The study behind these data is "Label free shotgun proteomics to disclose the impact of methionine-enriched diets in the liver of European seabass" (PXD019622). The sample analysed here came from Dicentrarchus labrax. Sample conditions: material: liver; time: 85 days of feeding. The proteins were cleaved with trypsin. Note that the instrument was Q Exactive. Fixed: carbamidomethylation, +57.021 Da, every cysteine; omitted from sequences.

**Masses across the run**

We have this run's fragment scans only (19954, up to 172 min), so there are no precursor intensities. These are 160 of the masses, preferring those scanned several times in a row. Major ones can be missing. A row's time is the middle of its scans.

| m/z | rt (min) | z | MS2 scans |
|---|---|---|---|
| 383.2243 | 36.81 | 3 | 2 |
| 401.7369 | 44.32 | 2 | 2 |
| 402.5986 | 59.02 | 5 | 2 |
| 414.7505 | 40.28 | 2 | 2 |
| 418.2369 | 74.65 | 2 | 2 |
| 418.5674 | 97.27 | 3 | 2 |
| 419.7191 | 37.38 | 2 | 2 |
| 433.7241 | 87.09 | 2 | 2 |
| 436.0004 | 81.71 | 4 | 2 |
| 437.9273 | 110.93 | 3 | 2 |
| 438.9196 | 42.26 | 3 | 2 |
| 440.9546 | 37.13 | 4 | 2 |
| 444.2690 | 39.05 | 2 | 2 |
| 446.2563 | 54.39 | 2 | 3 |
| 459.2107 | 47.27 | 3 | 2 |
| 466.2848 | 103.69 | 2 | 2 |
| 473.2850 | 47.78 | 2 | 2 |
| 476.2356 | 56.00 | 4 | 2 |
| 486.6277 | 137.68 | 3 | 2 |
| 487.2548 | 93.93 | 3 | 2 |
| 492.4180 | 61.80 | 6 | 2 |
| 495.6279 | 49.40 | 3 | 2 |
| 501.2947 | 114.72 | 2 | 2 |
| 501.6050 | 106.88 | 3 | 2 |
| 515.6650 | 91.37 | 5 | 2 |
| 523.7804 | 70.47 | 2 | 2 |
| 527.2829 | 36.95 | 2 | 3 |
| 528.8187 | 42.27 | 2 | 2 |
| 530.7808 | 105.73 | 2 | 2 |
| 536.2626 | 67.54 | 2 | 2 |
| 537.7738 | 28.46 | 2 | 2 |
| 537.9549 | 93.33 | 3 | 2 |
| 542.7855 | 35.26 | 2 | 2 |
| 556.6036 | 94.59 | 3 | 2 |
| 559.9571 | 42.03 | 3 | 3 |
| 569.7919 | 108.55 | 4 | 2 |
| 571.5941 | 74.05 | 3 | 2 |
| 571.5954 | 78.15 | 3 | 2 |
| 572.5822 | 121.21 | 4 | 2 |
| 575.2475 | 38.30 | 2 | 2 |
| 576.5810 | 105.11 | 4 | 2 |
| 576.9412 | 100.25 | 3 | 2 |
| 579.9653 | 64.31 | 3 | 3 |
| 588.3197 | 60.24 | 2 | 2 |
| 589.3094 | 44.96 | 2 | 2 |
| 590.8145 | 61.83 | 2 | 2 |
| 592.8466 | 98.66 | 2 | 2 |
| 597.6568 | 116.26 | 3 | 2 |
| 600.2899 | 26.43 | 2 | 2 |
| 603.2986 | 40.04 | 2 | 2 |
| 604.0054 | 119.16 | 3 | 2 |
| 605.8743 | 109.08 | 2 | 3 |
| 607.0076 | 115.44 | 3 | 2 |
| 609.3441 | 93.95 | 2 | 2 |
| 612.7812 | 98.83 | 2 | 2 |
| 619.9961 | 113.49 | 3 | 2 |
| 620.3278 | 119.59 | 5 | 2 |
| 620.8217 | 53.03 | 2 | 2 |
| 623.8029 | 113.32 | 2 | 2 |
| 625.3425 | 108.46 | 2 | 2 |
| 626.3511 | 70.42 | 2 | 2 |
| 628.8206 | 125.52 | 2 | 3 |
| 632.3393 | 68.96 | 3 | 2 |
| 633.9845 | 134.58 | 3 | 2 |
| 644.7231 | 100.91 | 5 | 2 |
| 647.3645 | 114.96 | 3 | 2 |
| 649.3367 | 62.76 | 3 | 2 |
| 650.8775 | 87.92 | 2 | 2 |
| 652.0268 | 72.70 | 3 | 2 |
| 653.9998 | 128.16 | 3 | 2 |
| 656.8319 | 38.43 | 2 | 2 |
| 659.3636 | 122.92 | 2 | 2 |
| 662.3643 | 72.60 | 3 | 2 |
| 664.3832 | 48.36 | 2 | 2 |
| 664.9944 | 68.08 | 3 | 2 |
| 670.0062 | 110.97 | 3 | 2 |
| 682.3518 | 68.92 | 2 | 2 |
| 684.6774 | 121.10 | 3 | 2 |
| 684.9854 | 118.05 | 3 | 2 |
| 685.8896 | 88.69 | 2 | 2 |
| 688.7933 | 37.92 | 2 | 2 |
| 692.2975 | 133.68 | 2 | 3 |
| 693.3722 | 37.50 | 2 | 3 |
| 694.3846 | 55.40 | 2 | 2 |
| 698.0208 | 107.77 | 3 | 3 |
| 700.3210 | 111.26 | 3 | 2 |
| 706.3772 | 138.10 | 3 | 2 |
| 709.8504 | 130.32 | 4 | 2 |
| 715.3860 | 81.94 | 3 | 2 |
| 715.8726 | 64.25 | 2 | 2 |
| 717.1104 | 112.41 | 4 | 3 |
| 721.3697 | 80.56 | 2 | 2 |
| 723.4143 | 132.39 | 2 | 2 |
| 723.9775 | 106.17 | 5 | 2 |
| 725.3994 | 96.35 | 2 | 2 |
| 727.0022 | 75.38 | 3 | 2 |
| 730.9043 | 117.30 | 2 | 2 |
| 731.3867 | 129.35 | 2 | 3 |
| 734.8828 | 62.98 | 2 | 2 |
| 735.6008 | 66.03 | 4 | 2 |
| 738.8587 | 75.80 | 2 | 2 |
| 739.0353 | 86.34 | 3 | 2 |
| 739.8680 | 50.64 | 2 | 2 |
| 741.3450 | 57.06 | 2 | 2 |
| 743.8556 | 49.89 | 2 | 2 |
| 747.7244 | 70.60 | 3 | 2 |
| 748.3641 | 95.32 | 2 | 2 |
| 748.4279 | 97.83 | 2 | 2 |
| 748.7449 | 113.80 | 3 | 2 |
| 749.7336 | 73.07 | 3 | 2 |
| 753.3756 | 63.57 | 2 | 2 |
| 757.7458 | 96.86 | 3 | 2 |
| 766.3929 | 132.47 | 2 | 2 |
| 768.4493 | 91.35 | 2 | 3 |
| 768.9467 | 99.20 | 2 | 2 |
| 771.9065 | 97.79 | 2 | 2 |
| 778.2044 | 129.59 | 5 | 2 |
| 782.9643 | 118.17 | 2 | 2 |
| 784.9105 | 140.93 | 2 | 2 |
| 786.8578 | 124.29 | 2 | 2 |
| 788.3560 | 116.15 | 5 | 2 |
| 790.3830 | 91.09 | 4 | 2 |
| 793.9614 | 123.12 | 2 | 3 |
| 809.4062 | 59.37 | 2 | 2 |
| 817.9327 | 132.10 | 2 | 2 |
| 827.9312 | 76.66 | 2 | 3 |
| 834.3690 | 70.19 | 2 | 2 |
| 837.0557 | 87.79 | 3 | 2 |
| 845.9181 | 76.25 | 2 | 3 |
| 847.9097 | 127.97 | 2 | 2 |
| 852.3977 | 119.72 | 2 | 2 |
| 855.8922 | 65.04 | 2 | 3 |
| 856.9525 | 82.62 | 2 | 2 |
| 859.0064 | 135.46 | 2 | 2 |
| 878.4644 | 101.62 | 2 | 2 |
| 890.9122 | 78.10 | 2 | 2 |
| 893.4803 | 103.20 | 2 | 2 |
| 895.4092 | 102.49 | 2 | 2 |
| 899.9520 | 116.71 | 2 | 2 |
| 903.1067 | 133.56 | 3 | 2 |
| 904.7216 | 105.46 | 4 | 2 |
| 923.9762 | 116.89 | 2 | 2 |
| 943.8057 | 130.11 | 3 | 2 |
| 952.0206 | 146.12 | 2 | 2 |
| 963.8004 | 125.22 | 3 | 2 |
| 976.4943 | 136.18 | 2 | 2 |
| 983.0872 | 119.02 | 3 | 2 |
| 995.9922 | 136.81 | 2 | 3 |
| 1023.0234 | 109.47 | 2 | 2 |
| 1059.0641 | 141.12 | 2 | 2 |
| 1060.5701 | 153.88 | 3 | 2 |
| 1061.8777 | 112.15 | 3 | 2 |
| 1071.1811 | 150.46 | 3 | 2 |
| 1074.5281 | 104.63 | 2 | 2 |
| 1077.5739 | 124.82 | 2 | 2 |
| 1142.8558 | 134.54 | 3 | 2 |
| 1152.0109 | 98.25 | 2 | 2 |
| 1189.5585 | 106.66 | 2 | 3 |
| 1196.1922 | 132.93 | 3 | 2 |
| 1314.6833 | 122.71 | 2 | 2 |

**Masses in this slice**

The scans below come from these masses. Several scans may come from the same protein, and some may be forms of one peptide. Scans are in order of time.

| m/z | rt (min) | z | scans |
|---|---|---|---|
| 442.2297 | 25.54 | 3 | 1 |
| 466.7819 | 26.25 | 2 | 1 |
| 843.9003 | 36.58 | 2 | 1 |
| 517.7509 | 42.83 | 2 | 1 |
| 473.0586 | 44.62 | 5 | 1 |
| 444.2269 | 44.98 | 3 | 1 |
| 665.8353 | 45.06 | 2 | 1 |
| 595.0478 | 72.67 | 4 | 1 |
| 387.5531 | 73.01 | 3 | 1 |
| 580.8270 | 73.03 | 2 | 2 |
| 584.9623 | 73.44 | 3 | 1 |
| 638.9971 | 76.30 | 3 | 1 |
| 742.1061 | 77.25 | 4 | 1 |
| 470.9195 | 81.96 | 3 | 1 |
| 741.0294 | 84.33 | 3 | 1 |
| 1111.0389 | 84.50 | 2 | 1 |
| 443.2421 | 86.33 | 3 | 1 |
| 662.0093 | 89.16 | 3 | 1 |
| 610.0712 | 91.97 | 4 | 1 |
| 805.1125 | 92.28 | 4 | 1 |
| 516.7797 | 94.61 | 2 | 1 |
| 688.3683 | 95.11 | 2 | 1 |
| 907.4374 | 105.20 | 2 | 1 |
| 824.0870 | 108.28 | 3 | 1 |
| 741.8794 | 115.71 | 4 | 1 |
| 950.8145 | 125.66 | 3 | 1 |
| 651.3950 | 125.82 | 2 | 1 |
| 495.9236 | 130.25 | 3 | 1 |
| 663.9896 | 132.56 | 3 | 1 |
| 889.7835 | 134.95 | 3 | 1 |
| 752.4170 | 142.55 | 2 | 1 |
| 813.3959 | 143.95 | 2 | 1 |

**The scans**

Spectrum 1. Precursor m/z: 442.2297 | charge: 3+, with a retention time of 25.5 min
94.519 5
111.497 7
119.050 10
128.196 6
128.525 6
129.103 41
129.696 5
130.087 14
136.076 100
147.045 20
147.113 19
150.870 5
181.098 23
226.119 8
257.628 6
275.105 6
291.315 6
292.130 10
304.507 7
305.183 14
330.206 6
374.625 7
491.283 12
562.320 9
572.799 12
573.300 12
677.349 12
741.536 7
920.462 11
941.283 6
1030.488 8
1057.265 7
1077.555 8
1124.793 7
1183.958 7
Best match: YQLDKDASVSAK
Certainty: very strong, 99%
From: Non-selective voltage-gated ion channel VDAC2 (vdac2, A0A8C4GVP1)
Labelled peaks:
m/z 147.11: y1
m/z 305.18: y3
m/z 491.28: y5
m/z 562.32: y6
m/z 677.35: y7
m/z 920.46: y9
m/z 292.13: b2
m/z 129.10: y1-18
m/z 130.09: y1-17
m/z 572.80: y11-17^2
m/z 275.11: b2-17
m/z 136.08: Y immonium
m/z 573.30: y11-17^2 M+1

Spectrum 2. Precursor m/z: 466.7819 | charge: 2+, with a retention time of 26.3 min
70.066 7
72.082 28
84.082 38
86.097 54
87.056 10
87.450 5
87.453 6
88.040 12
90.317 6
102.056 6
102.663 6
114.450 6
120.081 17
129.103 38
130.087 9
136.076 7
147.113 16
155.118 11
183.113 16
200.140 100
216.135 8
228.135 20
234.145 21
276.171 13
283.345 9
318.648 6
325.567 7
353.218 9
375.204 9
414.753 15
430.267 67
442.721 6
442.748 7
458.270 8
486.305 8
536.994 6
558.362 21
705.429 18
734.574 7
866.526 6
Best match: NLFKPVSK
Certainty: very strong, 99%
From: GDH/6PGL endoplasmic bifunctional protein (h6pd, A0A8P4G5N0)
Labelled peaks:
m/z 147.11: y1
m/z 234.15: y2
m/z 430.27: y4
m/z 558.36: y5
m/z 705.43: y6
m/z 353.22: y6^2
m/z 228.14: b2
m/z 375.20: b3
m/z 129.10: y1-18
m/z 130.09: y1-17
m/z 216.14: y2-18
m/z 87.06: a1
m/z 200.14: a2
m/z 458.27: parent-17^2
m/z 276.17: int. FK
m/z 486.31: int. LFKP
m/z 70.07: P immonium
m/z 72.08: V immonium
m/z 84.08: K-17 immonium
m/z 86.10: L/I immonium
m/z 120.08: F immonium

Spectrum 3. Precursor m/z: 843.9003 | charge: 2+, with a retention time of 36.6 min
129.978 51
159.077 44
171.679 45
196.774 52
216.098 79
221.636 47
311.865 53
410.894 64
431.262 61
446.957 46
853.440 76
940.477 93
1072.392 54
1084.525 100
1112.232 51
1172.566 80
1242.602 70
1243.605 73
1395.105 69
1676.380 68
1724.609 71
Best match: TGASQASGSSSTSFGNLK
Certainty: strong, 90%
From: [tau protein] kinase (A0A8C4DAT8)
Labelled peaks:
m/z 431.26: y4
m/z 853.44: y8
m/z 940.48: y9
m/z 1084.53: y11
m/z 1242.60: y13
m/z 159.08: b2
m/z 216.10: int. GAS
m/z 1243.61: y13 M+1

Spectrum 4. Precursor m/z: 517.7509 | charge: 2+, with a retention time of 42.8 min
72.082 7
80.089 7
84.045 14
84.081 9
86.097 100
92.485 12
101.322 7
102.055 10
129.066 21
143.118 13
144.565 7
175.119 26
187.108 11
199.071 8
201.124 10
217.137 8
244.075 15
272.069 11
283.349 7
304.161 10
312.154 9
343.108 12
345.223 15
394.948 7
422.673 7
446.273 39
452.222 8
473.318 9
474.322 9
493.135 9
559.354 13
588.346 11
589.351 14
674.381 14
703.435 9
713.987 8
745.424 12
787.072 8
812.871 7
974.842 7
Best match: ECADITGLR
Certainty: very strong, 99%
From: Lectin, mannose-binding 2-like b (LOC127375564, A0A8P4KPY5)
Labelled peaks:
m/z 175.12: y1
m/z 345.22: y3
m/z 446.27: y4
m/z 559.35: y5
m/z 674.38: y6
m/z 745.42: y7
m/z 272.07: b2-18
m/z 343.11: b3-18
m/z 102.06: a1
m/z 84.05: E-18 immonium
m/z 86.10: L/I immonium

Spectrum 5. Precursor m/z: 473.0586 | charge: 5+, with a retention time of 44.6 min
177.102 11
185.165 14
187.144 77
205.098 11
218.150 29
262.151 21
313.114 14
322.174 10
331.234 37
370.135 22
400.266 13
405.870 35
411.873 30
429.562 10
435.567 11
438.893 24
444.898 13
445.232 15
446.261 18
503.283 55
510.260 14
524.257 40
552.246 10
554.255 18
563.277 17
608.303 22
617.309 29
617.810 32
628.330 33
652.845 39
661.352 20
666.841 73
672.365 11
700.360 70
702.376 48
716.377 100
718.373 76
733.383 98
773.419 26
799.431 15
Best match: RDEAQRPGHVSVVIVGGTGDLAK
Certainty: strong, 90%
From: GDH/6PGL endoplasmic bifunctional protein (h6pd, A0A8P4G5N0)
Labelled peaks:
m/z 218.15: y2
m/z 331.23: y3
m/z 446.26: y4
m/z 503.28: y5
m/z 661.35: y7
m/z 718.37: y8
m/z 524.26: b9^2
m/z 617.31: b11^2
m/z 411.87: b11^3
m/z 666.84: b12^2
m/z 444.90: b12^3
m/z 716.38: b13^2
m/z 322.17: y7-18^2
m/z 700.36: y8-18
m/z 799.43: y9-18
m/z 608.30: b11-18^2
m/z 445.23: b12^3 M+1
m/z 617.81: b11^2 M+1

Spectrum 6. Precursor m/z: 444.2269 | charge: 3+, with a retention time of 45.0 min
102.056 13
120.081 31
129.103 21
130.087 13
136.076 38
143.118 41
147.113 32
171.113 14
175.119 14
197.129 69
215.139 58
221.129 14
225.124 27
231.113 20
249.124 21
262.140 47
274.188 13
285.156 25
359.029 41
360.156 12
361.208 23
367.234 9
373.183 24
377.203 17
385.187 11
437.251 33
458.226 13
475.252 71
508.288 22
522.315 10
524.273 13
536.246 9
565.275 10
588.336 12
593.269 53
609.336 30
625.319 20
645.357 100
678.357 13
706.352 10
Best match: RSEYGLTFTEK
Certainty: very strong, 99%
From: Non-selective voltage-gated ion channel VDAC2 (vdac2, A0A8C4GVP1)
Labelled peaks:
m/z 147.11: y1
m/z 377.20: y3
m/z 524.27: y4
m/z 625.32: y5
m/z 373.18: b3
m/z 536.25: b4
m/z 593.27: b5
m/z 706.35: b6
m/z 129.10: y1-18
m/z 130.09: y1-17
m/z 565.28: a5
m/z 678.36: a6
m/z 102.06: E immonium
m/z 120.08: F immonium
m/z 136.08: Y immonium

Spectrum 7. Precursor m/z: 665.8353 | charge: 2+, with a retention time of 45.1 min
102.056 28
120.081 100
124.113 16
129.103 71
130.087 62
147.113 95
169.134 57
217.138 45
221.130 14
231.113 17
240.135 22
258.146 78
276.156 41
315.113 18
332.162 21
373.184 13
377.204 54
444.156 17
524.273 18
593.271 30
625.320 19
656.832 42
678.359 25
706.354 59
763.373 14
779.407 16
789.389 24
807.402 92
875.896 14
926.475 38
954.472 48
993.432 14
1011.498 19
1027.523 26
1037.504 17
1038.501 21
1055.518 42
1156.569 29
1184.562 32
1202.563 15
Same neutral mass as scan 6, at another charge and at about the same time. Recurring here: that scan's b3, b5, b6, y1, y3, y4 and y5.
Best match: RSEYGLTFTEK
Certainty: very strong, 99%
From: Non-selective voltage-gated ion channel VDAC2 (vdac2, A0A8C4GVP1)
Labelled peaks:
m/z 147.11: y1
m/z 276.16: y2
m/z 377.20: y3
m/z 524.27: y4
m/z 625.32: y5
m/z 373.18: b3
m/z 593.27: b5
m/z 706.35: b6
m/z 807.40: b7
m/z 954.47: b8
m/z 1055.52: b9
m/z 1184.56: b10
m/z 129.10: y1-18
m/z 130.09: y1-17
m/z 258.15: y2-18
m/z 789.39: b7-18
m/z 1037.50: b9-18
m/z 1038.50: b9-17
m/z 678.36: a6
m/z 779.41: a7
m/z 926.48: a8
m/z 1027.52: a9
m/z 1156.57: a10
m/z 656.83: parent-18^2
m/z 102.06: E immonium
m/z 120.08: F immonium

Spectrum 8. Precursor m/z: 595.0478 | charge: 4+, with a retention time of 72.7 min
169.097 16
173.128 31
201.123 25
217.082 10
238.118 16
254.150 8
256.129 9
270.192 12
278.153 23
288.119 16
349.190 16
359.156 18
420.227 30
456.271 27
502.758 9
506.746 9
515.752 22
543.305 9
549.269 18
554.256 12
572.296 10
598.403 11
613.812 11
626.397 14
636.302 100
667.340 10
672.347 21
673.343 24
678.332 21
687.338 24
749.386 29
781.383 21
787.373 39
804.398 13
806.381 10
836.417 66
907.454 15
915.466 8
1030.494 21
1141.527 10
Best match: RIWSEDKDITEPASLSEAAMK
Certainty: very strong, 99%
From: Glutathione S-transferase kappa (LOC127366841, A0A8C4DIA0)
Labelled peaks:
m/z 278.15: y2
m/z 349.19: y3
m/z 420.23: y4
m/z 549.27: y5
m/z 636.30: y6
m/z 749.39: y7
m/z 836.42: y8
m/z 907.45: y9
m/z 502.76: y10^2
m/z 270.19: b2
m/z 456.27: b3
m/z 543.31: b4
m/z 672.35: b5
m/z 787.37: b6
m/z 915.47: b7
m/z 1030.49: b8
m/z 515.75: b8^2
m/z 572.30: b9^2
m/z 687.34: b11^2
m/z 506.75: b8-18^2
m/z 613.81: b10-18^2
m/z 678.33: b11-18^2
m/z 806.38: b14-17^2
m/z 169.10: int. PA
m/z 173.13: int. SL-28
m/z 201.12: int. SL
m/z 217.08: int. SE
m/z 238.12: int. PAS-18
m/z 256.13: int. PAS
m/z 288.12: int. SEA
m/z 359.16: int. DKD

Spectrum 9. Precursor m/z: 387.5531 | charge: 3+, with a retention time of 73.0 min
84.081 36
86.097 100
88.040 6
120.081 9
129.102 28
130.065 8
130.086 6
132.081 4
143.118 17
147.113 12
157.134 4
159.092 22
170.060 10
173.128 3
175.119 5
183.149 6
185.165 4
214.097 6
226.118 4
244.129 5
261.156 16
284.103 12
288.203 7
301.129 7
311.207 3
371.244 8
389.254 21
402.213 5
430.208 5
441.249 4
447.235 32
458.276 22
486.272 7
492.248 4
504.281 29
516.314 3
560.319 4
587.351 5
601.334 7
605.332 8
Best match: KFLDPIWNK
Certainty: very strong, 99%
From: GDH/6PGL endoplasmic bifunctional protein (h6pd, A0A8P4G5N0)
Labelled peaks:
m/z 147.11: y1
m/z 261.16: y2
m/z 447.24: y3
m/z 560.32: y4
m/z 389.25: b3
m/z 504.28: b4
m/z 601.33: b5
m/z 129.10: y1-18
m/z 130.09: y1-17
m/z 244.13: y2-17
m/z 430.21: y3-17
m/z 371.24: b3-18
m/z 486.27: b4-18
m/z 301.13: int. WN
m/z 84.08: K-17 immonium
m/z 86.10: L/I immonium
m/z 88.04: D immonium
m/z 120.08: F immonium
m/z 159.09: W immonium

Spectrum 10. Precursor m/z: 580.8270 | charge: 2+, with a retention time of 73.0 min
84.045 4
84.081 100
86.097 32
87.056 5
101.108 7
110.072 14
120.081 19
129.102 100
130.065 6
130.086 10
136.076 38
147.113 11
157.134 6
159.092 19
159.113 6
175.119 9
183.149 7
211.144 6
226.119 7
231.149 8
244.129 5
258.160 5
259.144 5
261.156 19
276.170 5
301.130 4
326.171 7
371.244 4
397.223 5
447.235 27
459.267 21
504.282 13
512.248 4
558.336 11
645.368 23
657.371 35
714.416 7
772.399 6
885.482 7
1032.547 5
Same neutral mass as scan 9, at another charge and at about the same time. Recurring here: scan 9's b4, y1, y2 and y3.
Best match: KFLDPIWNK
Certainty: very strong, 99%
From: GDH/6PGL endoplasmic bifunctional protein (h6pd, A0A8P4G5N0)
Labelled peaks:
m/z 147.11: y1
m/z 261.16: y2
m/z 447.24: y3
m/z 657.37: y5
m/z 772.40: y6
m/z 885.48: y7
m/z 1032.55: y8
m/z 276.17: b2
m/z 504.28: b4
m/z 714.42: b6
m/z 129.10: y1-18
m/z 130.09: y1-17
m/z 244.13: y2-17
m/z 258.16: b2-18
m/z 259.14: b2-17
m/z 371.24: b3-18
m/z 101.11: a1
m/z 326.17: int. LDP
m/z 397.22: int. PIW
m/z 512.25: int. DPIW
m/z 84.08: K-17 immonium
m/z 86.10: L/I immonium
m/z 87.06: N immonium
m/z 120.08: F immonium
m/z 159.09: W immonium

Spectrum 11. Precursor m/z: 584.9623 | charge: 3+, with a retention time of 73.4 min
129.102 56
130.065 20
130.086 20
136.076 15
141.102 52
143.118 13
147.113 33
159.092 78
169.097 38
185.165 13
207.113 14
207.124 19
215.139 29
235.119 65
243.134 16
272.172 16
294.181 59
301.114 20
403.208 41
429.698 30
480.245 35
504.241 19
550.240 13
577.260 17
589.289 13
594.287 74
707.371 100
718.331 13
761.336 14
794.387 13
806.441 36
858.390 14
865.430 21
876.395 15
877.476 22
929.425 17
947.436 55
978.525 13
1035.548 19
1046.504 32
Best match: PAPHWEGTAVINGEFK
Certainty: strong, 90%
From: thioredoxin-dependent peroxiredoxin (prdx4, A0A8J9RLU6)
Labelled peaks:
m/z 147.11: y1
m/z 294.18: y2
m/z 480.25: y4
m/z 594.29: y5
m/z 707.37: y6
m/z 806.44: y7
m/z 877.48: y8
m/z 978.53: y9
m/z 1035.55: y10
m/z 169.10: b2
m/z 403.21: b4
m/z 589.29: b5
m/z 718.33: b6
m/z 876.40: b8
m/z 947.44: b9
m/z 1046.50: b10
m/z 129.10: y1-18
m/z 130.09: y1-17
m/z 577.26: y5-17
m/z 858.39: b8-18
m/z 429.70: b8-18^2
m/z 929.43: b9-18
m/z 141.10: a2
m/z 207.12: int. PH-28
m/z 235.12: int. PH
m/z 301.11: int. NGE
m/z 550.24: int. PHWE
m/z 159.09: W immonium

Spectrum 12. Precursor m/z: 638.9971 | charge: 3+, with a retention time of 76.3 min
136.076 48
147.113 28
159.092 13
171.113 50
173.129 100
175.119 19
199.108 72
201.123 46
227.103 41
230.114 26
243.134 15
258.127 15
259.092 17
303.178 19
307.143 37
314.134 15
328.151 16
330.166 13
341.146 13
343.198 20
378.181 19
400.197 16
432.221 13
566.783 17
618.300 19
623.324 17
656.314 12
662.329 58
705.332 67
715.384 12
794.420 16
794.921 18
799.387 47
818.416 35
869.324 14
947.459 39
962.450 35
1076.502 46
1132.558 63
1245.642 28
Best match: TPESAALIGLYHGQVACK
Certainty: very strong, 99%
From: Trifunctional enzyme subunit alpha, mitochondrial (A0A8C4H9J1)
Labelled peaks:
m/z 147.11: y1
m/z 307.14: y2
m/z 378.18: y3
m/z 662.33: y6
m/z 799.39: y7
m/z 400.20: y7^2
m/z 962.45: y8
m/z 1132.56: y10
m/z 566.78: y10^2
m/z 1245.64: y11
m/z 623.32: y11^2
m/z 715.38: y13^2
m/z 794.42: y15^2
m/z 199.11: b2
m/z 328.15: b3
m/z 171.11: a2
m/z 227.10: int. PE
m/z 230.11: int. SAA
m/z 314.13: int. PES
m/z 343.20: int. SAAL
m/z 136.08: Y immonium
m/z 794.92: y15^2 M+1

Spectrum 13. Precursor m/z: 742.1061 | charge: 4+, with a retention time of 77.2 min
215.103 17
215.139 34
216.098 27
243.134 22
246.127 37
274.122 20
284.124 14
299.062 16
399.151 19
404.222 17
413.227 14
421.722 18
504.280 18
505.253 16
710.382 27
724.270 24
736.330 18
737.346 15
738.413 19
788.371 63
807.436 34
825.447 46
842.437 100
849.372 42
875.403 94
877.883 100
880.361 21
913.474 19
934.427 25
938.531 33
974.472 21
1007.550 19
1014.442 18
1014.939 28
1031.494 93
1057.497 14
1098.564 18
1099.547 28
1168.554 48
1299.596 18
Best match: none found

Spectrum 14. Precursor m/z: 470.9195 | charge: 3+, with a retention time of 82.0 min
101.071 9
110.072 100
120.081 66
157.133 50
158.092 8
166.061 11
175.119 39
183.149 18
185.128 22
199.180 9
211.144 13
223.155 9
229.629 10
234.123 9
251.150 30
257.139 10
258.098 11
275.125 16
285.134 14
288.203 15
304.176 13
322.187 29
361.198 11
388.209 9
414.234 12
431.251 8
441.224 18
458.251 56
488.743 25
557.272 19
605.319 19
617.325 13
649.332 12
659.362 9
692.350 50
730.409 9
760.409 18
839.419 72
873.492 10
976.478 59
Best match: LALHHFSFPWR
Certainty: very strong, 99%
From: GDH/6PGL endoplasmic bifunctional protein (h6pd, A0A8P4G5N0)
Labelled peaks:
m/z 175.12: y1
m/z 361.20: y2
m/z 458.25: y3
m/z 229.63: y3^2
m/z 605.32: y4
m/z 692.35: y5
m/z 839.42: y6
m/z 976.48: y7
m/z 488.74: y7^2
m/z 557.27: y8^2
m/z 649.33: y10^2
m/z 185.13: b2
m/z 158.09: y1-17
m/z 441.22: y3-17
m/z 157.13: a2
m/z 223.16: int. LH-28
m/z 251.15: int. LH
m/z 257.14: int. HF-28
m/z 275.13: int. HH
m/z 285.13: int. HF
m/z 322.19: int. ALH
m/z 388.21: int. LHH
m/z 110.07: H immonium
m/z 120.08: F immonium

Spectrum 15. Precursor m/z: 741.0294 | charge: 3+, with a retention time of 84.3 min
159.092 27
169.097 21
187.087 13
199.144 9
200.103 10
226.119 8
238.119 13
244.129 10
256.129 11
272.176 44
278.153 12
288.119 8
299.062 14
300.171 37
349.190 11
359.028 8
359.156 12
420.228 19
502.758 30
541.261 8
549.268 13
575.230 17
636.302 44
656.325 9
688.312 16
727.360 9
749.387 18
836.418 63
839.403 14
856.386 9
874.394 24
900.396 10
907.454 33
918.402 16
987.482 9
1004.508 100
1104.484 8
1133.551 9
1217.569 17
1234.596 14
Against scan 8, this peptide measures about 156.10 Da lighter. Shared peaks include scan 8's y3, y4, y5, y6, y7, y8, y9 and y10^2. Shifted by that mass: that scan's b3 to 300.17 (b2 here), b8 to 874.39 (b7 here).
Best match: IWSEDKDITEPASLSEAAMK
Certainty: very strong, 99%
From: Glutathione S-transferase kappa (LOC127366841, A0A8C4DIA0)
Labelled peaks:
m/z 278.15: y2
m/z 349.19: y3
m/z 420.23: y4
m/z 549.27: y5
m/z 636.30: y6
m/z 749.39: y7
m/z 836.42: y8
m/z 907.45: y9
m/z 1004.51: y10
m/z 502.76: y10^2
m/z 1133.55: y11
m/z 1234.60: y12
m/z 300.17: b2
m/z 874.39: b7
m/z 987.48: b8
m/z 1217.57: b10
m/z 856.39: b7-18
m/z 272.18: a2
m/z 169.10: int. PA
m/z 238.12: int. PAS-18
m/z 244.13: int. DK
m/z 256.13: int. PAS
m/z 288.12: int. SEA
m/z 359.16: int. DKD
m/z 159.09: W immonium

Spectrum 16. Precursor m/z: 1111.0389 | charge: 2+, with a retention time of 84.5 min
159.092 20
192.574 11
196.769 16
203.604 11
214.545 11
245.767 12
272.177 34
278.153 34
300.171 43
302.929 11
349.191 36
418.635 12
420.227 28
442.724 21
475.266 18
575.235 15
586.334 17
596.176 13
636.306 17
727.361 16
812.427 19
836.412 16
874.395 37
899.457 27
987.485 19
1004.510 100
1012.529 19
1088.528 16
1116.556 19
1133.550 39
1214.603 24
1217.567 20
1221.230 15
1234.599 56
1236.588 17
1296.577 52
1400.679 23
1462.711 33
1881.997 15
The same neutral mass as scan 15, in a different charge state and at about the same time. The peaks in common include that scan's y2, y3, y4, y6, y8, y10, y11 and y12.
Best match: IWSEDKDITEPASLSEAAMK
Certainty: very strong, 99%
From: Glutathione S-transferase kappa (LOC127366841, A0A8C4DIA0)
Labelled peaks:
m/z 278.15: y2
m/z 349.19: y3
m/z 420.23: y4
m/z 636.31: y6
m/z 836.41: y8
m/z 1004.51: y10
m/z 1133.55: y11
m/z 1234.60: y12
m/z 1462.71: y14
m/z 300.17: b2
m/z 874.40: b7
m/z 987.49: b8
m/z 1088.53: b9
m/z 1217.57: b10
m/z 272.18: a2
m/z 159.09: W immonium

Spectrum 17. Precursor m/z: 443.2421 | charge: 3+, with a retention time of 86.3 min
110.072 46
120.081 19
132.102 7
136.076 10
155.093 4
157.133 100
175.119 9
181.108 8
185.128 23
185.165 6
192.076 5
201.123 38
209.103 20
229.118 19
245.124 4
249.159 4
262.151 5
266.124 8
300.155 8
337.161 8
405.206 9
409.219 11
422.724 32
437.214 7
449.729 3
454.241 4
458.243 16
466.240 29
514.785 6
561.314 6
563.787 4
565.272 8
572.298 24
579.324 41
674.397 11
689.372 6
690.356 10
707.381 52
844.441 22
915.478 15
Best match: ALDIAHQLGFSR
Certainty: very strong, 99%
From: Thiosulfate sulfurtransferase KAT (KAT, E6ZIT9)
Labelled peaks:
m/z 175.12: y1
m/z 262.15: y2
m/z 409.22: y3
m/z 466.24: y4
m/z 579.32: y5
m/z 707.38: y6
m/z 844.44: y7
m/z 422.72: y7^2
m/z 915.48: y8
m/z 458.24: y8^2
m/z 514.79: y9^2
m/z 572.30: y10^2
m/z 185.13: b2
m/z 300.16: b3
m/z 245.12: y2-17
m/z 561.31: y5-18
m/z 689.37: y6-18
m/z 690.36: y6-17
m/z 449.73: y8-17^2
m/z 563.79: y10-17^2
m/z 157.13: a2
m/z 181.11: int. AH-28
m/z 201.12: int. LD-28
m/z 209.10: int. AH
m/z 229.12: int. LD
m/z 266.12: int. HQ
m/z 337.16: int. AHQ
m/z 437.21: int. DIAH
m/z 110.07: H immonium
m/z 120.08: F immonium

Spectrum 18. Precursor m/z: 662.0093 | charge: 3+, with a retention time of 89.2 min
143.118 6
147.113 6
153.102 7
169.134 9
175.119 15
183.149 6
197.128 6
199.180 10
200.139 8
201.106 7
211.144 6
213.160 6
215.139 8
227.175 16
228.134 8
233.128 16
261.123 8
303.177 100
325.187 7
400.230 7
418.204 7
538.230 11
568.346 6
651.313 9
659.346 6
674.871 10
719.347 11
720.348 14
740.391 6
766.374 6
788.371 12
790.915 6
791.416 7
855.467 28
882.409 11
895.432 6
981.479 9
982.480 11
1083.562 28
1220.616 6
Best match: IPYYNIHPMPVQLN(+0.98)QR
Certainty: very strong, 98%
From: GDH/6PGL endoplasmic bifunctional protein (h6pd, A0A8P4G5N0)
Labelled peaks:
m/z 175.12: y1
m/z 303.18: y2
m/z 418.20: y3
m/z 659.35: y5
m/z 855.47: y7
m/z 1083.56: y9
m/z 1220.62: y10
m/z 211.14: b2
m/z 651.31: b5
m/z 981.48: b8-17
m/z 183.15: a2
m/z 169.13: int. PV-28
m/z 197.13: int. PV
m/z 200.14: int. NI-28
m/z 228.13: int. NI
m/z 233.13: int. PY-28
m/z 261.12: int. PY
m/z 325.19: int. PVQ
m/z 538.23: int. PYYN
m/z 788.37: int. PYYNIH
m/z 982.48: b8-17 M+1

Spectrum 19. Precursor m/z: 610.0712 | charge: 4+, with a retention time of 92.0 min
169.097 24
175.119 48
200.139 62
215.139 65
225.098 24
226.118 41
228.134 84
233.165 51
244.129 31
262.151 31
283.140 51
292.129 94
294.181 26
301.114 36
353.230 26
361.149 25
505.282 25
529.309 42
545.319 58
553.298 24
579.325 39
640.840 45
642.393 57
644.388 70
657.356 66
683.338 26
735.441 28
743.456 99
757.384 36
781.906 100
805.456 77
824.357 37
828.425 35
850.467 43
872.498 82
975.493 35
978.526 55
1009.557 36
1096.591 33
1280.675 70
Best match: SGFINLDKPANPSSHEVVAWIR
Certainty: strong, 90%
From: H/ACA ribonucleoprotein complex subunit DKC1 (dkc1, A0A8C4E0R6)
Labelled peaks:
m/z 175.12: y1
m/z 545.32: y4
m/z 644.39: y5
m/z 743.46: y6
m/z 872.50: y7
m/z 1009.56: y8
m/z 505.28: y8^2
m/z 1096.59: y9
m/z 1280.68: y11
m/z 640.84: y11^2
m/z 781.91: y14^2
m/z 292.13: b3
m/z 283.14: int. PAN

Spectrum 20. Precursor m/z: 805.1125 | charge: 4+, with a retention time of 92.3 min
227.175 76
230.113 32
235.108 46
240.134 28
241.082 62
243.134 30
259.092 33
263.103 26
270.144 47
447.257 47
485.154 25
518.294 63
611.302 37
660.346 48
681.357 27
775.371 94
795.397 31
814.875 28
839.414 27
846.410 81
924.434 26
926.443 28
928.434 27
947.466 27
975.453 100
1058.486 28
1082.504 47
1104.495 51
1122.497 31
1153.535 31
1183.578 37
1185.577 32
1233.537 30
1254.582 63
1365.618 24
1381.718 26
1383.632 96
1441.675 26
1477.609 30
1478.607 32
Best match: IRQFDDAEEEEDIWEEKEMNYATQAK
Certainty: very strong, 99%
From: Protein phosphatase 6 regulatory subunit 2 (ppp6r2a, A0A8P4KSE6)
Labelled peaks:
m/z 447.26: y4
m/z 518.29: y5
m/z 681.36: y6
m/z 795.40: y7
m/z 926.44: y8
m/z 1183.58: y10
m/z 1441.68: y12
m/z 928.43: y15^2
m/z 660.35: b5
m/z 775.37: b6
m/z 846.41: b7
m/z 975.45: b8
m/z 1104.50: b9
m/z 1233.54: b10
m/z 1477.61: b12
m/z 230.11: int. TQ
m/z 235.11: int. YA
m/z 241.08: int. EE-18
m/z 259.09: int. EE
m/z 263.10: int. FD
m/z 1478.61: b12 M+1
Looks chimeric with: LIETADQDLTDFTK (2+, m/z 805.40): b2 227.18, y5 611.30, y7 839.41, y9 1082.50, y10 1153.54, y11 1254.58, y12 1383.63

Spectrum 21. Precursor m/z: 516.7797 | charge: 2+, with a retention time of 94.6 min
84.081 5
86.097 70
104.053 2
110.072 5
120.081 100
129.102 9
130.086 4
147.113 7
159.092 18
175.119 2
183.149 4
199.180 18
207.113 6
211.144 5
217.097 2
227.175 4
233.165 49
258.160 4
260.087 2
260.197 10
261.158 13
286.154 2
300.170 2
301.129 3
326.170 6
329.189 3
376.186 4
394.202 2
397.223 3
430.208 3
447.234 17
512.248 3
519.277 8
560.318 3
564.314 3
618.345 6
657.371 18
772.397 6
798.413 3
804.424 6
Against scan 9, the neutral mass is about 128.09 Da lighter. Recurring here: that scan's y1, y3 and y4. Shifted by that mass: that scan's b3 to 261.16 (b2 here), b4 to 376.19 (b3 here).
Best match: FLDPIWNK
Certainty: very strong, 99%
From: GDH/6PGL endoplasmic bifunctional protein (h6pd, A0A8P4G5N0)
Labelled peaks:
m/z 147.11: y1
m/z 447.23: y3
m/z 560.32: y4
m/z 657.37: y5
m/z 329.19: y5^2
m/z 261.16: b2
m/z 376.19: b3
m/z 772.40: b6
m/z 129.10: y1-18
m/z 130.09: y1-17
m/z 430.21: y3-17
m/z 233.17: a2
m/z 183.15: int. PI-28
m/z 211.14: int. PI
m/z 300.17: int. IW
m/z 301.13: int. WN
m/z 326.17: int. LDP
m/z 397.22: int. PIW
m/z 512.25: int. DPIW
m/z 84.08: K-17 immonium
m/z 86.10: L/I immonium
m/z 120.08: F immonium
m/z 159.09: W immonium

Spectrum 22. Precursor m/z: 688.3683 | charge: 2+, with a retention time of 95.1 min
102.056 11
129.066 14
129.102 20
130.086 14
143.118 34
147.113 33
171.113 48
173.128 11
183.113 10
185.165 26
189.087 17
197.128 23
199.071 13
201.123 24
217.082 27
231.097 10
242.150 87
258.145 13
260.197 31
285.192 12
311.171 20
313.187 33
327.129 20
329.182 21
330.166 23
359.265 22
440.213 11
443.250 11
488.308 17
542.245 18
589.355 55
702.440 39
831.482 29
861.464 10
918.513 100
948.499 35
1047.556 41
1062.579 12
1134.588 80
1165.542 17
Best match: AGLSESEITEVLK
Certainty: very strong, 99%
From: Glutathione S-transferase kappa (LOC127366841, A0A8C4DIA0)
Labelled peaks:
m/z 147.11: y1
m/z 260.20: y2
m/z 359.27: y3
m/z 488.31: y4
m/z 589.36: y5
m/z 702.44: y6
m/z 831.48: y7
m/z 918.51: y8
m/z 1047.56: y9
m/z 1134.59: y10
m/z 129.07: b2
m/z 242.15: b3
m/z 329.18: b4
m/z 129.10: y1-18
m/z 130.09: y1-17
m/z 311.17: b4-18
m/z 440.21: b5-18
m/z 143.12: int. GL-28
m/z 171.11: int. GL
m/z 173.13: int. LS-28
m/z 183.11: int. LS-18
m/z 189.09: int. SE-28
m/z 199.07: int. SE-18
m/z 201.12: int. LS
m/z 217.08: int. SE
m/z 231.10: int. TE
m/z 258.15: int. GLS
m/z 330.17: int. LSE
m/z 443.25: int. ITEV
m/z 102.06: E immonium

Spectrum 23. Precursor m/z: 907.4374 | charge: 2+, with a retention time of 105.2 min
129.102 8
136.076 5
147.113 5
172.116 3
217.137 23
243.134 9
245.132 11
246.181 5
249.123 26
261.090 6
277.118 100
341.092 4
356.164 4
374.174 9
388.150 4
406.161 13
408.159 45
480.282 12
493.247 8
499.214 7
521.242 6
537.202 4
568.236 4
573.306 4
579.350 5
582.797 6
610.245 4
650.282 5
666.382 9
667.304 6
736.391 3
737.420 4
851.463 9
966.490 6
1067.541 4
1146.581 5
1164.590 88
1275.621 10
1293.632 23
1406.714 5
Best match: FEMIEPTDNASVSFVK
Certainty: very strong, 99%
From: Carotenoid-cleaving dioxygenase, mitochondrial (A0A8C4GE29)
Labelled peaks:
m/z 147.11: y1
m/z 246.18: y2
m/z 480.28: y4
m/z 579.35: y5
m/z 666.38: y6
m/z 737.42: y7
m/z 851.46: y8
m/z 966.49: y9
m/z 1067.54: y10
m/z 1164.59: y11
m/z 582.80: y11^2
m/z 1293.63: y12
m/z 1406.71: y13
m/z 277.12: b2
m/z 408.16: b3
m/z 521.24: b4
m/z 650.28: b5
m/z 129.10: y1-18
m/z 1146.58: y11-18
m/z 1275.62: y12-18
m/z 249.12: a2
m/z 493.25: a4
m/z 217.14: int. MI-28
m/z 243.13: int. IE
m/z 245.13: int. MI
m/z 261.09: int. EM
m/z 356.16: int. EMI-18
m/z 374.17: int. EMI
m/z 499.21: int. PTDNA

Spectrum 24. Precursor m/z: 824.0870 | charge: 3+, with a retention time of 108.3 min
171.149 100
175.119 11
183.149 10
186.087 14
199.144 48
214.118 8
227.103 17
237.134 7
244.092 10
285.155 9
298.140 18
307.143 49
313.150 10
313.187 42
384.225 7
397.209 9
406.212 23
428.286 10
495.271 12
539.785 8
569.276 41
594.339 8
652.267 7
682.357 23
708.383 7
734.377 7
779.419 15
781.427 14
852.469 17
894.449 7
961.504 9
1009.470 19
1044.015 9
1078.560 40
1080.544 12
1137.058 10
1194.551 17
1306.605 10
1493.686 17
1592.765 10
Best match: VVNAPIFHVNADDPEAVIYVCK
Certainty: very strong, 99%
From: 2-oxoglutarate dehydrogenase complex component E1 (OGDH, A0A8P4FZA4)
Labelled peaks:
m/z 307.14: y2
m/z 406.21: y3
m/z 569.28: y4
m/z 682.36: y5
m/z 781.43: y6
m/z 852.47: y7
m/z 1078.56: y9
m/z 539.79: y9^2
m/z 1493.69: y13
m/z 1592.77: y14
m/z 1044.02: y18^2
m/z 199.14: b2
m/z 313.19: b3
m/z 384.23: b4
m/z 171.15: a2
m/z 186.09: int. NA
m/z 214.12: int. VN
m/z 227.10: int. PE
m/z 237.13: int. HV
m/z 285.16: int. VNA
m/z 298.14: int. PEA
m/z 397.21: int. PEAV
m/z 495.27: int. PIFH
m/z 594.34: int. PIFHV
m/z 708.38: int. PIFHVN

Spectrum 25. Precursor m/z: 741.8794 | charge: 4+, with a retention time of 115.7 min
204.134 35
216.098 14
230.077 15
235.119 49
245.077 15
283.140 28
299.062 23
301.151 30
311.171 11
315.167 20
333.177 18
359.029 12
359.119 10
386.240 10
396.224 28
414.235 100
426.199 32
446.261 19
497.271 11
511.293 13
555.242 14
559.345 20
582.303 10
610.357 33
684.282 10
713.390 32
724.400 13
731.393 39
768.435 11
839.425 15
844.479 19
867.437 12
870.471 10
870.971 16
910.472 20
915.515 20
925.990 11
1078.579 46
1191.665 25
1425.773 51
Best match: N(+0.98)GKIPVNDEEQTNVPHIYAIGDILEGK
Certainty: very strong, 98%
From: thioredoxin-disulfide reductase (NADPH) (A0A8C4EY79)
Labelled peaks:
m/z 204.13: y2
m/z 333.18: y3
m/z 446.26: y4
m/z 559.35: y5
m/z 731.39: y7
m/z 844.48: y8
m/z 915.52: y9
m/z 1078.58: y10
m/z 1191.67: y11
m/z 1425.77: y13
m/z 713.39: y13^2
m/z 870.47: y16^2
m/z 301.15: b3
m/z 414.24: b4
m/z 511.29: b5
m/z 610.36: b6
m/z 724.40: b7
m/z 839.43: b8
m/z 315.17: y3-18
m/z 925.99: y17-17^2
m/z 283.14: b3-18
m/z 396.22: b4-18
m/z 386.24: a4
m/z 216.10: int. TN
m/z 230.08: int. ND
m/z 235.12: int. PH
m/z 245.08: int. DE
m/z 311.17: int. PVN
m/z 359.12: int. NDE
m/z 426.20: int. PVND
m/z 555.24: int. PVNDE
m/z 582.30: int. PHIYA
m/z 684.28: int. PVNDEE
m/z 870.97: y16^2 M+1

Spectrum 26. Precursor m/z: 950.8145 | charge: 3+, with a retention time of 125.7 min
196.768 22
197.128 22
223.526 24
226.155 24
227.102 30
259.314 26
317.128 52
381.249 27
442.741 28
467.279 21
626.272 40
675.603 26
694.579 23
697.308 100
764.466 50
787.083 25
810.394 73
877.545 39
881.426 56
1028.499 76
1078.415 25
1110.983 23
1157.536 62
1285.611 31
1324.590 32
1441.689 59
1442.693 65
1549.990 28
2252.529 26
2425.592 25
Best match: SPKPIVAAIN(+0.98)GSCLGGGLEFAIACQYR
Certainty: strong, 90%
From: Trifunctional enzyme subunit alpha, mitochondrial (A0A8C4H9J1)
Labelled peaks:
m/z 626.27: y4
m/z 697.31: y5
m/z 810.39: y6
m/z 881.43: y7
m/z 1028.50: y8
m/z 1157.54: y9
m/z 1441.69: y13
m/z 764.47: b8
m/z 877.55: b9
m/z 226.16: int. PK
m/z 381.25: int. PIVA
m/z 1442.69: y13 M+1

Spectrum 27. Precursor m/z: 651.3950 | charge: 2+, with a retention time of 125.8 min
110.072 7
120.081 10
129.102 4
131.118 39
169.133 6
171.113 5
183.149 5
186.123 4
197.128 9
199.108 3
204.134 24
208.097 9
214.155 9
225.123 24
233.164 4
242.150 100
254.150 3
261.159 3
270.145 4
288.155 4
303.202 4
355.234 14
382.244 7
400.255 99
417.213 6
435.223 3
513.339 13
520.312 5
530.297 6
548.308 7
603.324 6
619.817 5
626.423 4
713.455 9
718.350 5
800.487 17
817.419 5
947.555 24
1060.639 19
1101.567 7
Best match: LQIFSSLLPVGK
Certainty: very strong, 99%
From: GDH/6PGL endoplasmic bifunctional protein (h6pd, A0A8P4G5N0)
Labelled peaks:
m/z 204.13: y2
m/z 303.20: y3
m/z 400.26: y4
m/z 513.34: y5
m/z 626.42: y6
m/z 713.46: y7
m/z 800.49: y8
m/z 947.56: y9
m/z 1060.64: y10
m/z 242.15: b2
m/z 355.23: b3
m/z 129.10: y1-18
m/z 186.12: y2-18
m/z 382.24: y4-18
m/z 225.12: b2-17
m/z 214.16: a2
m/z 169.13: int. PV-28
m/z 197.13: int. PV
m/z 233.16: int. IF-28
m/z 254.15: int. PVG
m/z 261.16: int. IF
m/z 270.15: int. SSL-18
m/z 288.16: int. SSL
m/z 435.22: int. IFSS
m/z 120.08: F immonium

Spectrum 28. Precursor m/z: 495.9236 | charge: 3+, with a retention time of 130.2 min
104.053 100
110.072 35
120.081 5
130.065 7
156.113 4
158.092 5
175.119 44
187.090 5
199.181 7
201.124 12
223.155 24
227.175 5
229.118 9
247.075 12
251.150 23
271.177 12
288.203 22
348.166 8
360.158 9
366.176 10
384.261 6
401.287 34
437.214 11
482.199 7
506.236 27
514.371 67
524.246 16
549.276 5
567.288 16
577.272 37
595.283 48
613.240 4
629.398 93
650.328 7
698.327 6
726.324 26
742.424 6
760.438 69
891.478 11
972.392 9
Best match: HIDASAMMDLLLR
Certainty: very strong, 99%
From: Protein phosphatase 6 regulatory subunit 2 (ppp6r2a, A0A8P4KSE6)
Labelled peaks:
m/z 175.12: y1
m/z 288.20: y2
m/z 401.29: y3
m/z 514.37: y4
m/z 629.40: y5
m/z 760.44: y6
m/z 891.48: y7
m/z 251.15: b2
m/z 366.18: b3
m/z 437.21: b4
m/z 524.25: b5
m/z 595.28: b6
m/z 726.32: b7
m/z 972.39: b9
m/z 158.09: y1-17
m/z 271.18: y2-17
m/z 384.26: y3-17
m/z 742.42: y6-18
m/z 348.17: b3-18
m/z 506.24: b5-18
m/z 577.27: b6-18
m/z 223.16: a2
m/z 567.29: a6
m/z 698.33: a7
m/z 199.18: int. LL-28
m/z 201.12: int. ID-28
m/z 227.18: int. LL
m/z 229.12: int. ID
m/z 247.08: int. MD
m/z 360.16: int. MDL
m/z 104.05: M immonium
m/z 110.07: H immonium

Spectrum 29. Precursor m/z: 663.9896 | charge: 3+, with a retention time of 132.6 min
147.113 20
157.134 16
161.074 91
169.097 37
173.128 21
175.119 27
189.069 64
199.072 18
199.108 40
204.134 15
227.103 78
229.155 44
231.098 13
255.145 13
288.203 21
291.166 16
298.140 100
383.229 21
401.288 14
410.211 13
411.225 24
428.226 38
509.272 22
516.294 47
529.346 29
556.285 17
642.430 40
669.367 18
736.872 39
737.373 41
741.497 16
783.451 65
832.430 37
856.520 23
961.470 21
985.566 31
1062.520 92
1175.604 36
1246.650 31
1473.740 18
Best match: GMESLPEAITEYLQHSGK
Certainty: very strong, 99%
From: Protoporphyrinogen oxidase (ppox, A0A8P4FZH9)
Labelled peaks:
m/z 147.11: y1
m/z 204.13: y2
m/z 291.17: y3
m/z 428.23: y4
m/z 556.29: y5
m/z 669.37: y6
m/z 832.43: y7
m/z 961.47: y8
m/z 1062.52: y9
m/z 1175.60: y10
m/z 1246.65: y11
m/z 736.87: y13^2
m/z 189.07: b2
m/z 410.21: y4-18
m/z 161.07: a2
m/z 199.11: int. PE-28
m/z 227.10: int. PE
m/z 231.10: int. TE
m/z 298.14: int. PEA
m/z 411.23: int. LPEA
m/z 737.37: y13^2 M+1

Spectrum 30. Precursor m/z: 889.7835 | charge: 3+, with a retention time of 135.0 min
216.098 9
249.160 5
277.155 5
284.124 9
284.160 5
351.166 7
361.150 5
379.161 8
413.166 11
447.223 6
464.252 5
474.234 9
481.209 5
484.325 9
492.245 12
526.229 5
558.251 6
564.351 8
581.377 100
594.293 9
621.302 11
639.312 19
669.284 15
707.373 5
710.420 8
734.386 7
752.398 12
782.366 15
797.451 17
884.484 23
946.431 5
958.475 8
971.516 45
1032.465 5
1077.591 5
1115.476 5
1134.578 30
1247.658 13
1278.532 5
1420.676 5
Best match: SGAYLFLPGEEGAQLYSSSEPPLVR
Certainty: very strong, 99%
From: Alpha-mannosidase (man2a1, A0A8P4K163)
Labelled peaks:
m/z 484.33: y4
m/z 581.38: y5
m/z 710.42: y6
m/z 797.45: y7
m/z 884.48: y8
m/z 971.52: y9
m/z 1134.58: y10
m/z 1247.66: y11
m/z 958.48: y18^2
m/z 216.10: b3
m/z 379.16: b4
m/z 492.25: b5
m/z 639.31: b6
m/z 752.40: b7
m/z 1420.68: b14
m/z 564.35: y5-17
m/z 361.15: b4-18
m/z 474.23: b5-18
m/z 621.30: b6-18
m/z 734.39: b7-18
m/z 351.17: a4
m/z 464.25: a5
m/z 249.16: int. YL-28
m/z 277.16: int. YL
m/z 284.12: int. PGE
m/z 413.17: int. PGEE

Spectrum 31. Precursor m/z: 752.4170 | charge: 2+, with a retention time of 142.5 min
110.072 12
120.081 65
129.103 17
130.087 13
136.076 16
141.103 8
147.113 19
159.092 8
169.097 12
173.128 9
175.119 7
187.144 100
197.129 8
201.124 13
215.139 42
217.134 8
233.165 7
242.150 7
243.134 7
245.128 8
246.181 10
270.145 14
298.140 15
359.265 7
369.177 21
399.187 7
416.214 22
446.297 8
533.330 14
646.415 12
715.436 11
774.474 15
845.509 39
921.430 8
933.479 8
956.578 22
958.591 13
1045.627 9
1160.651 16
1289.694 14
Best match: TLEDSLAQLSSLVK
Certainty: very strong, 99%
From: EMI domain-containing protein (A0A8P4KAN7)
Labelled peaks:
m/z 147.11: y1
m/z 246.18: y2
m/z 359.27: y3
m/z 446.30: y4
m/z 533.33: y5
m/z 646.42: y6
m/z 774.47: y7
m/z 845.51: y8
m/z 958.59: y9
m/z 1045.63: y10
m/z 1160.65: y11
m/z 1289.69: y12
m/z 215.14: b2
m/z 129.10: y1-18
m/z 130.09: y1-17
m/z 197.13: b2-18
m/z 187.14: a2
m/z 173.13: int. SL-28
m/z 201.12: int. SL
m/z 242.15: int. QL
m/z 243.13: int. LE
m/z 416.21: int. QLSS

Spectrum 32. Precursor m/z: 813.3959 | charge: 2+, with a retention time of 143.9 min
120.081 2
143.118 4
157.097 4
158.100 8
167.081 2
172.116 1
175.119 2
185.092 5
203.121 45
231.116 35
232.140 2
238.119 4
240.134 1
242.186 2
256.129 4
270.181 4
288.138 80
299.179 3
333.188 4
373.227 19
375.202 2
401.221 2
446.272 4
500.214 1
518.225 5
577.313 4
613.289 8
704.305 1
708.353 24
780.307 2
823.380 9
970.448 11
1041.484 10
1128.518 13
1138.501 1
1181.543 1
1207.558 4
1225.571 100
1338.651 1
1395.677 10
Best match: MVGLPSAFDMMLTGR
Certainty: very strong, 99%
From: Trifunctional enzyme subunit alpha, mitochondrial (A0A8C4H9J1)
Labelled peaks:
m/z 175.12: y1
m/z 232.14: y2
m/z 333.19: y3
m/z 446.27: y4
m/z 577.31: y5
m/z 708.35: y6
m/z 823.38: y7
m/z 970.45: y8
m/z 1041.48: y9
m/z 1128.52: y10
m/z 1225.57: y11
m/z 613.29: y11^2
m/z 1338.65: y12
m/z 1395.68: y13
m/z 231.12: b2
m/z 288.14: b3
m/z 401.22: b4
m/z 1207.56: y11-18
m/z 203.12: a2
m/z 373.23: a4
m/z 157.10: int. VG
m/z 167.08: int. PS-18
m/z 185.09: int. PS
m/z 238.12: int. PSA-18
m/z 256.13: int. PSA
m/z 270.18: int. VGL
m/z 518.23: int. PSAFD
m/z 120.08: F immonium

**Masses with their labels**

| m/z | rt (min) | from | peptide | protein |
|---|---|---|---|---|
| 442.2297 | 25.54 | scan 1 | YQLDKDASVSAK | vdac2 |
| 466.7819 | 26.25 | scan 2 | NLFKPVSK | h6pd |
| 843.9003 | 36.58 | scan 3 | TGASQASGSSSTSFGNLK | [tau protein] kinase (A0A8C4DAT8) |
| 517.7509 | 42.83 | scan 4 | ECADITGLR | Lectin, mannose-binding 2-like b (A0A8P4KPY5) |
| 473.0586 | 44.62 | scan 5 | RDEAQRPGHVSVVIVGGTGDLAK | h6pd |
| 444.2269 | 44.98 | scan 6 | RSEYGLTFTEK | vdac2 |
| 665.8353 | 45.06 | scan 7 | RSEYGLTFTEK | vdac2 |
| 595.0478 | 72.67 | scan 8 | RIWSEDKDITEPASLSEAAMK | Glutathione S-transferase kappa (A0A8C4DIA0) |
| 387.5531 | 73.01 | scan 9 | KFLDPIWNK | h6pd |
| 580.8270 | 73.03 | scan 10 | KFLDPIWNK | h6pd |
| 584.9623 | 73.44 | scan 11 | PAPHWEGTAVINGEFK | prdx4 |
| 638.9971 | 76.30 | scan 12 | TPESAALIGLYHGQVACK | Trifunctional enzyme subunit alpha, mitochondrial (A0A8C4H9J1) |
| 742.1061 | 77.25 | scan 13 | unknown | - |
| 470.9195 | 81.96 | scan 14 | LALHHFSFPWR | h6pd |
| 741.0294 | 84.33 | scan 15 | IWSEDKDITEPASLSEAAMK | Glutathione S-transferase kappa (A0A8C4DIA0) |
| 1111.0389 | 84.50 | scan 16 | IWSEDKDITEPASLSEAAMK | Glutathione S-transferase kappa (A0A8C4DIA0) |
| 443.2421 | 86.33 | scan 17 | ALDIAHQLGFSR | KAT |
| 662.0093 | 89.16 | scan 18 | IPYYNIHPMPVQLN(+0.98)QR | h6pd |
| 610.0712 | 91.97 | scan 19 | SGFINLDKPANPSSHEVVAWIR | dkc1 |
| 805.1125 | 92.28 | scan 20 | IRQFDDAEEEEDIWEEKEMNYATQAK | ppp6r2a |
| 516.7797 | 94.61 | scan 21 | FLDPIWNK | h6pd |
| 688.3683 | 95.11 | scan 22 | AGLSESEITEVLK | Glutathione S-transferase kappa (A0A8C4DIA0) |
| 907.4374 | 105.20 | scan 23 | FEMIEPTDNASVSFVK | Carotenoid-cleaving dioxygenase, mitochondrial (A0A8C4GE29) |
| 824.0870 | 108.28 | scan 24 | VVNAPIFHVNADDPEAVIYVCK | OGDH |
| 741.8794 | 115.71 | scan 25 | N(+0.98)GKIPVNDEEQTNVPHIYAIGDILEGK | thioredoxin-disulfide reductase (NADPH) (A0A8C4EY79) |
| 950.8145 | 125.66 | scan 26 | SPKPIVAAIN(+0.98)GSCLGGGLEFAIACQYR | Trifunctional enzyme subunit alpha, mitochondrial (A0A8C4H9J1) |
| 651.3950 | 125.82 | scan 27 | LQIFSSLLPVGK | h6pd |
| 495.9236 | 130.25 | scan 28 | HIDASAMMDLLLR | ppp6r2a |
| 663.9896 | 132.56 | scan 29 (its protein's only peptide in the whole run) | GMESLPEAITEYLQHSGK | ppox (rests on one peptide) |
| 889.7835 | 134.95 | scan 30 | SGAYLFLPGEEGAQLYSSSEPPLVR | man2a1 |
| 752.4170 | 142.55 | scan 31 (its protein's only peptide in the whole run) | TLEDSLAQLSSLVK | EMI domain-containing protein (A0A8P4KAN7) (rests on one peptide) |
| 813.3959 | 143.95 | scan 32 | MVGLPSAFDMMLTGR | Trifunctional enzyme subunit alpha, mitochondrial (A0A8C4H9J1) |

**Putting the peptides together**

- Scans 1, 6 and 7: 2 peptides of Non-selective voltage-gated ion channel VDAC2 (vdac2, A0A8C4GVP1). These scans cover residues 132-142 and 293-304 of its 351 residues.
- Scans 2, 5, 9, 10, 14, 18, 21 and 27: 7 peptides of GDH/6PGL endoplasmic bifunctional protein (h6pd, A0A8P4G5N0). These scans cover residues 22-44, 228-236, 299-310, 417-424, 602-612 and 646-661 of its 791 residues.
- Scans 8, 15, 16 and 22: 3 peptides of Glutathione S-transferase kappa (LOC127366841, A0A8C4DIA0). These scans cover residues 126-159 of its 228 residues.
- Scans 12, 26 and 32: 3 peptides of Trifunctional enzyme subunit alpha, mitochondrial (A0A8C4H9J1). These scans cover residues 114-140, 172-186 and 314-331 of its 744 residues.
- Scans 20 and 28: 2 peptides of Protein phosphatase 6 regulatory subunit 2 (ppp6r2a, A0A8P4KSE6). These scans cover residues 156-168 and 634-659 of its 897 residues.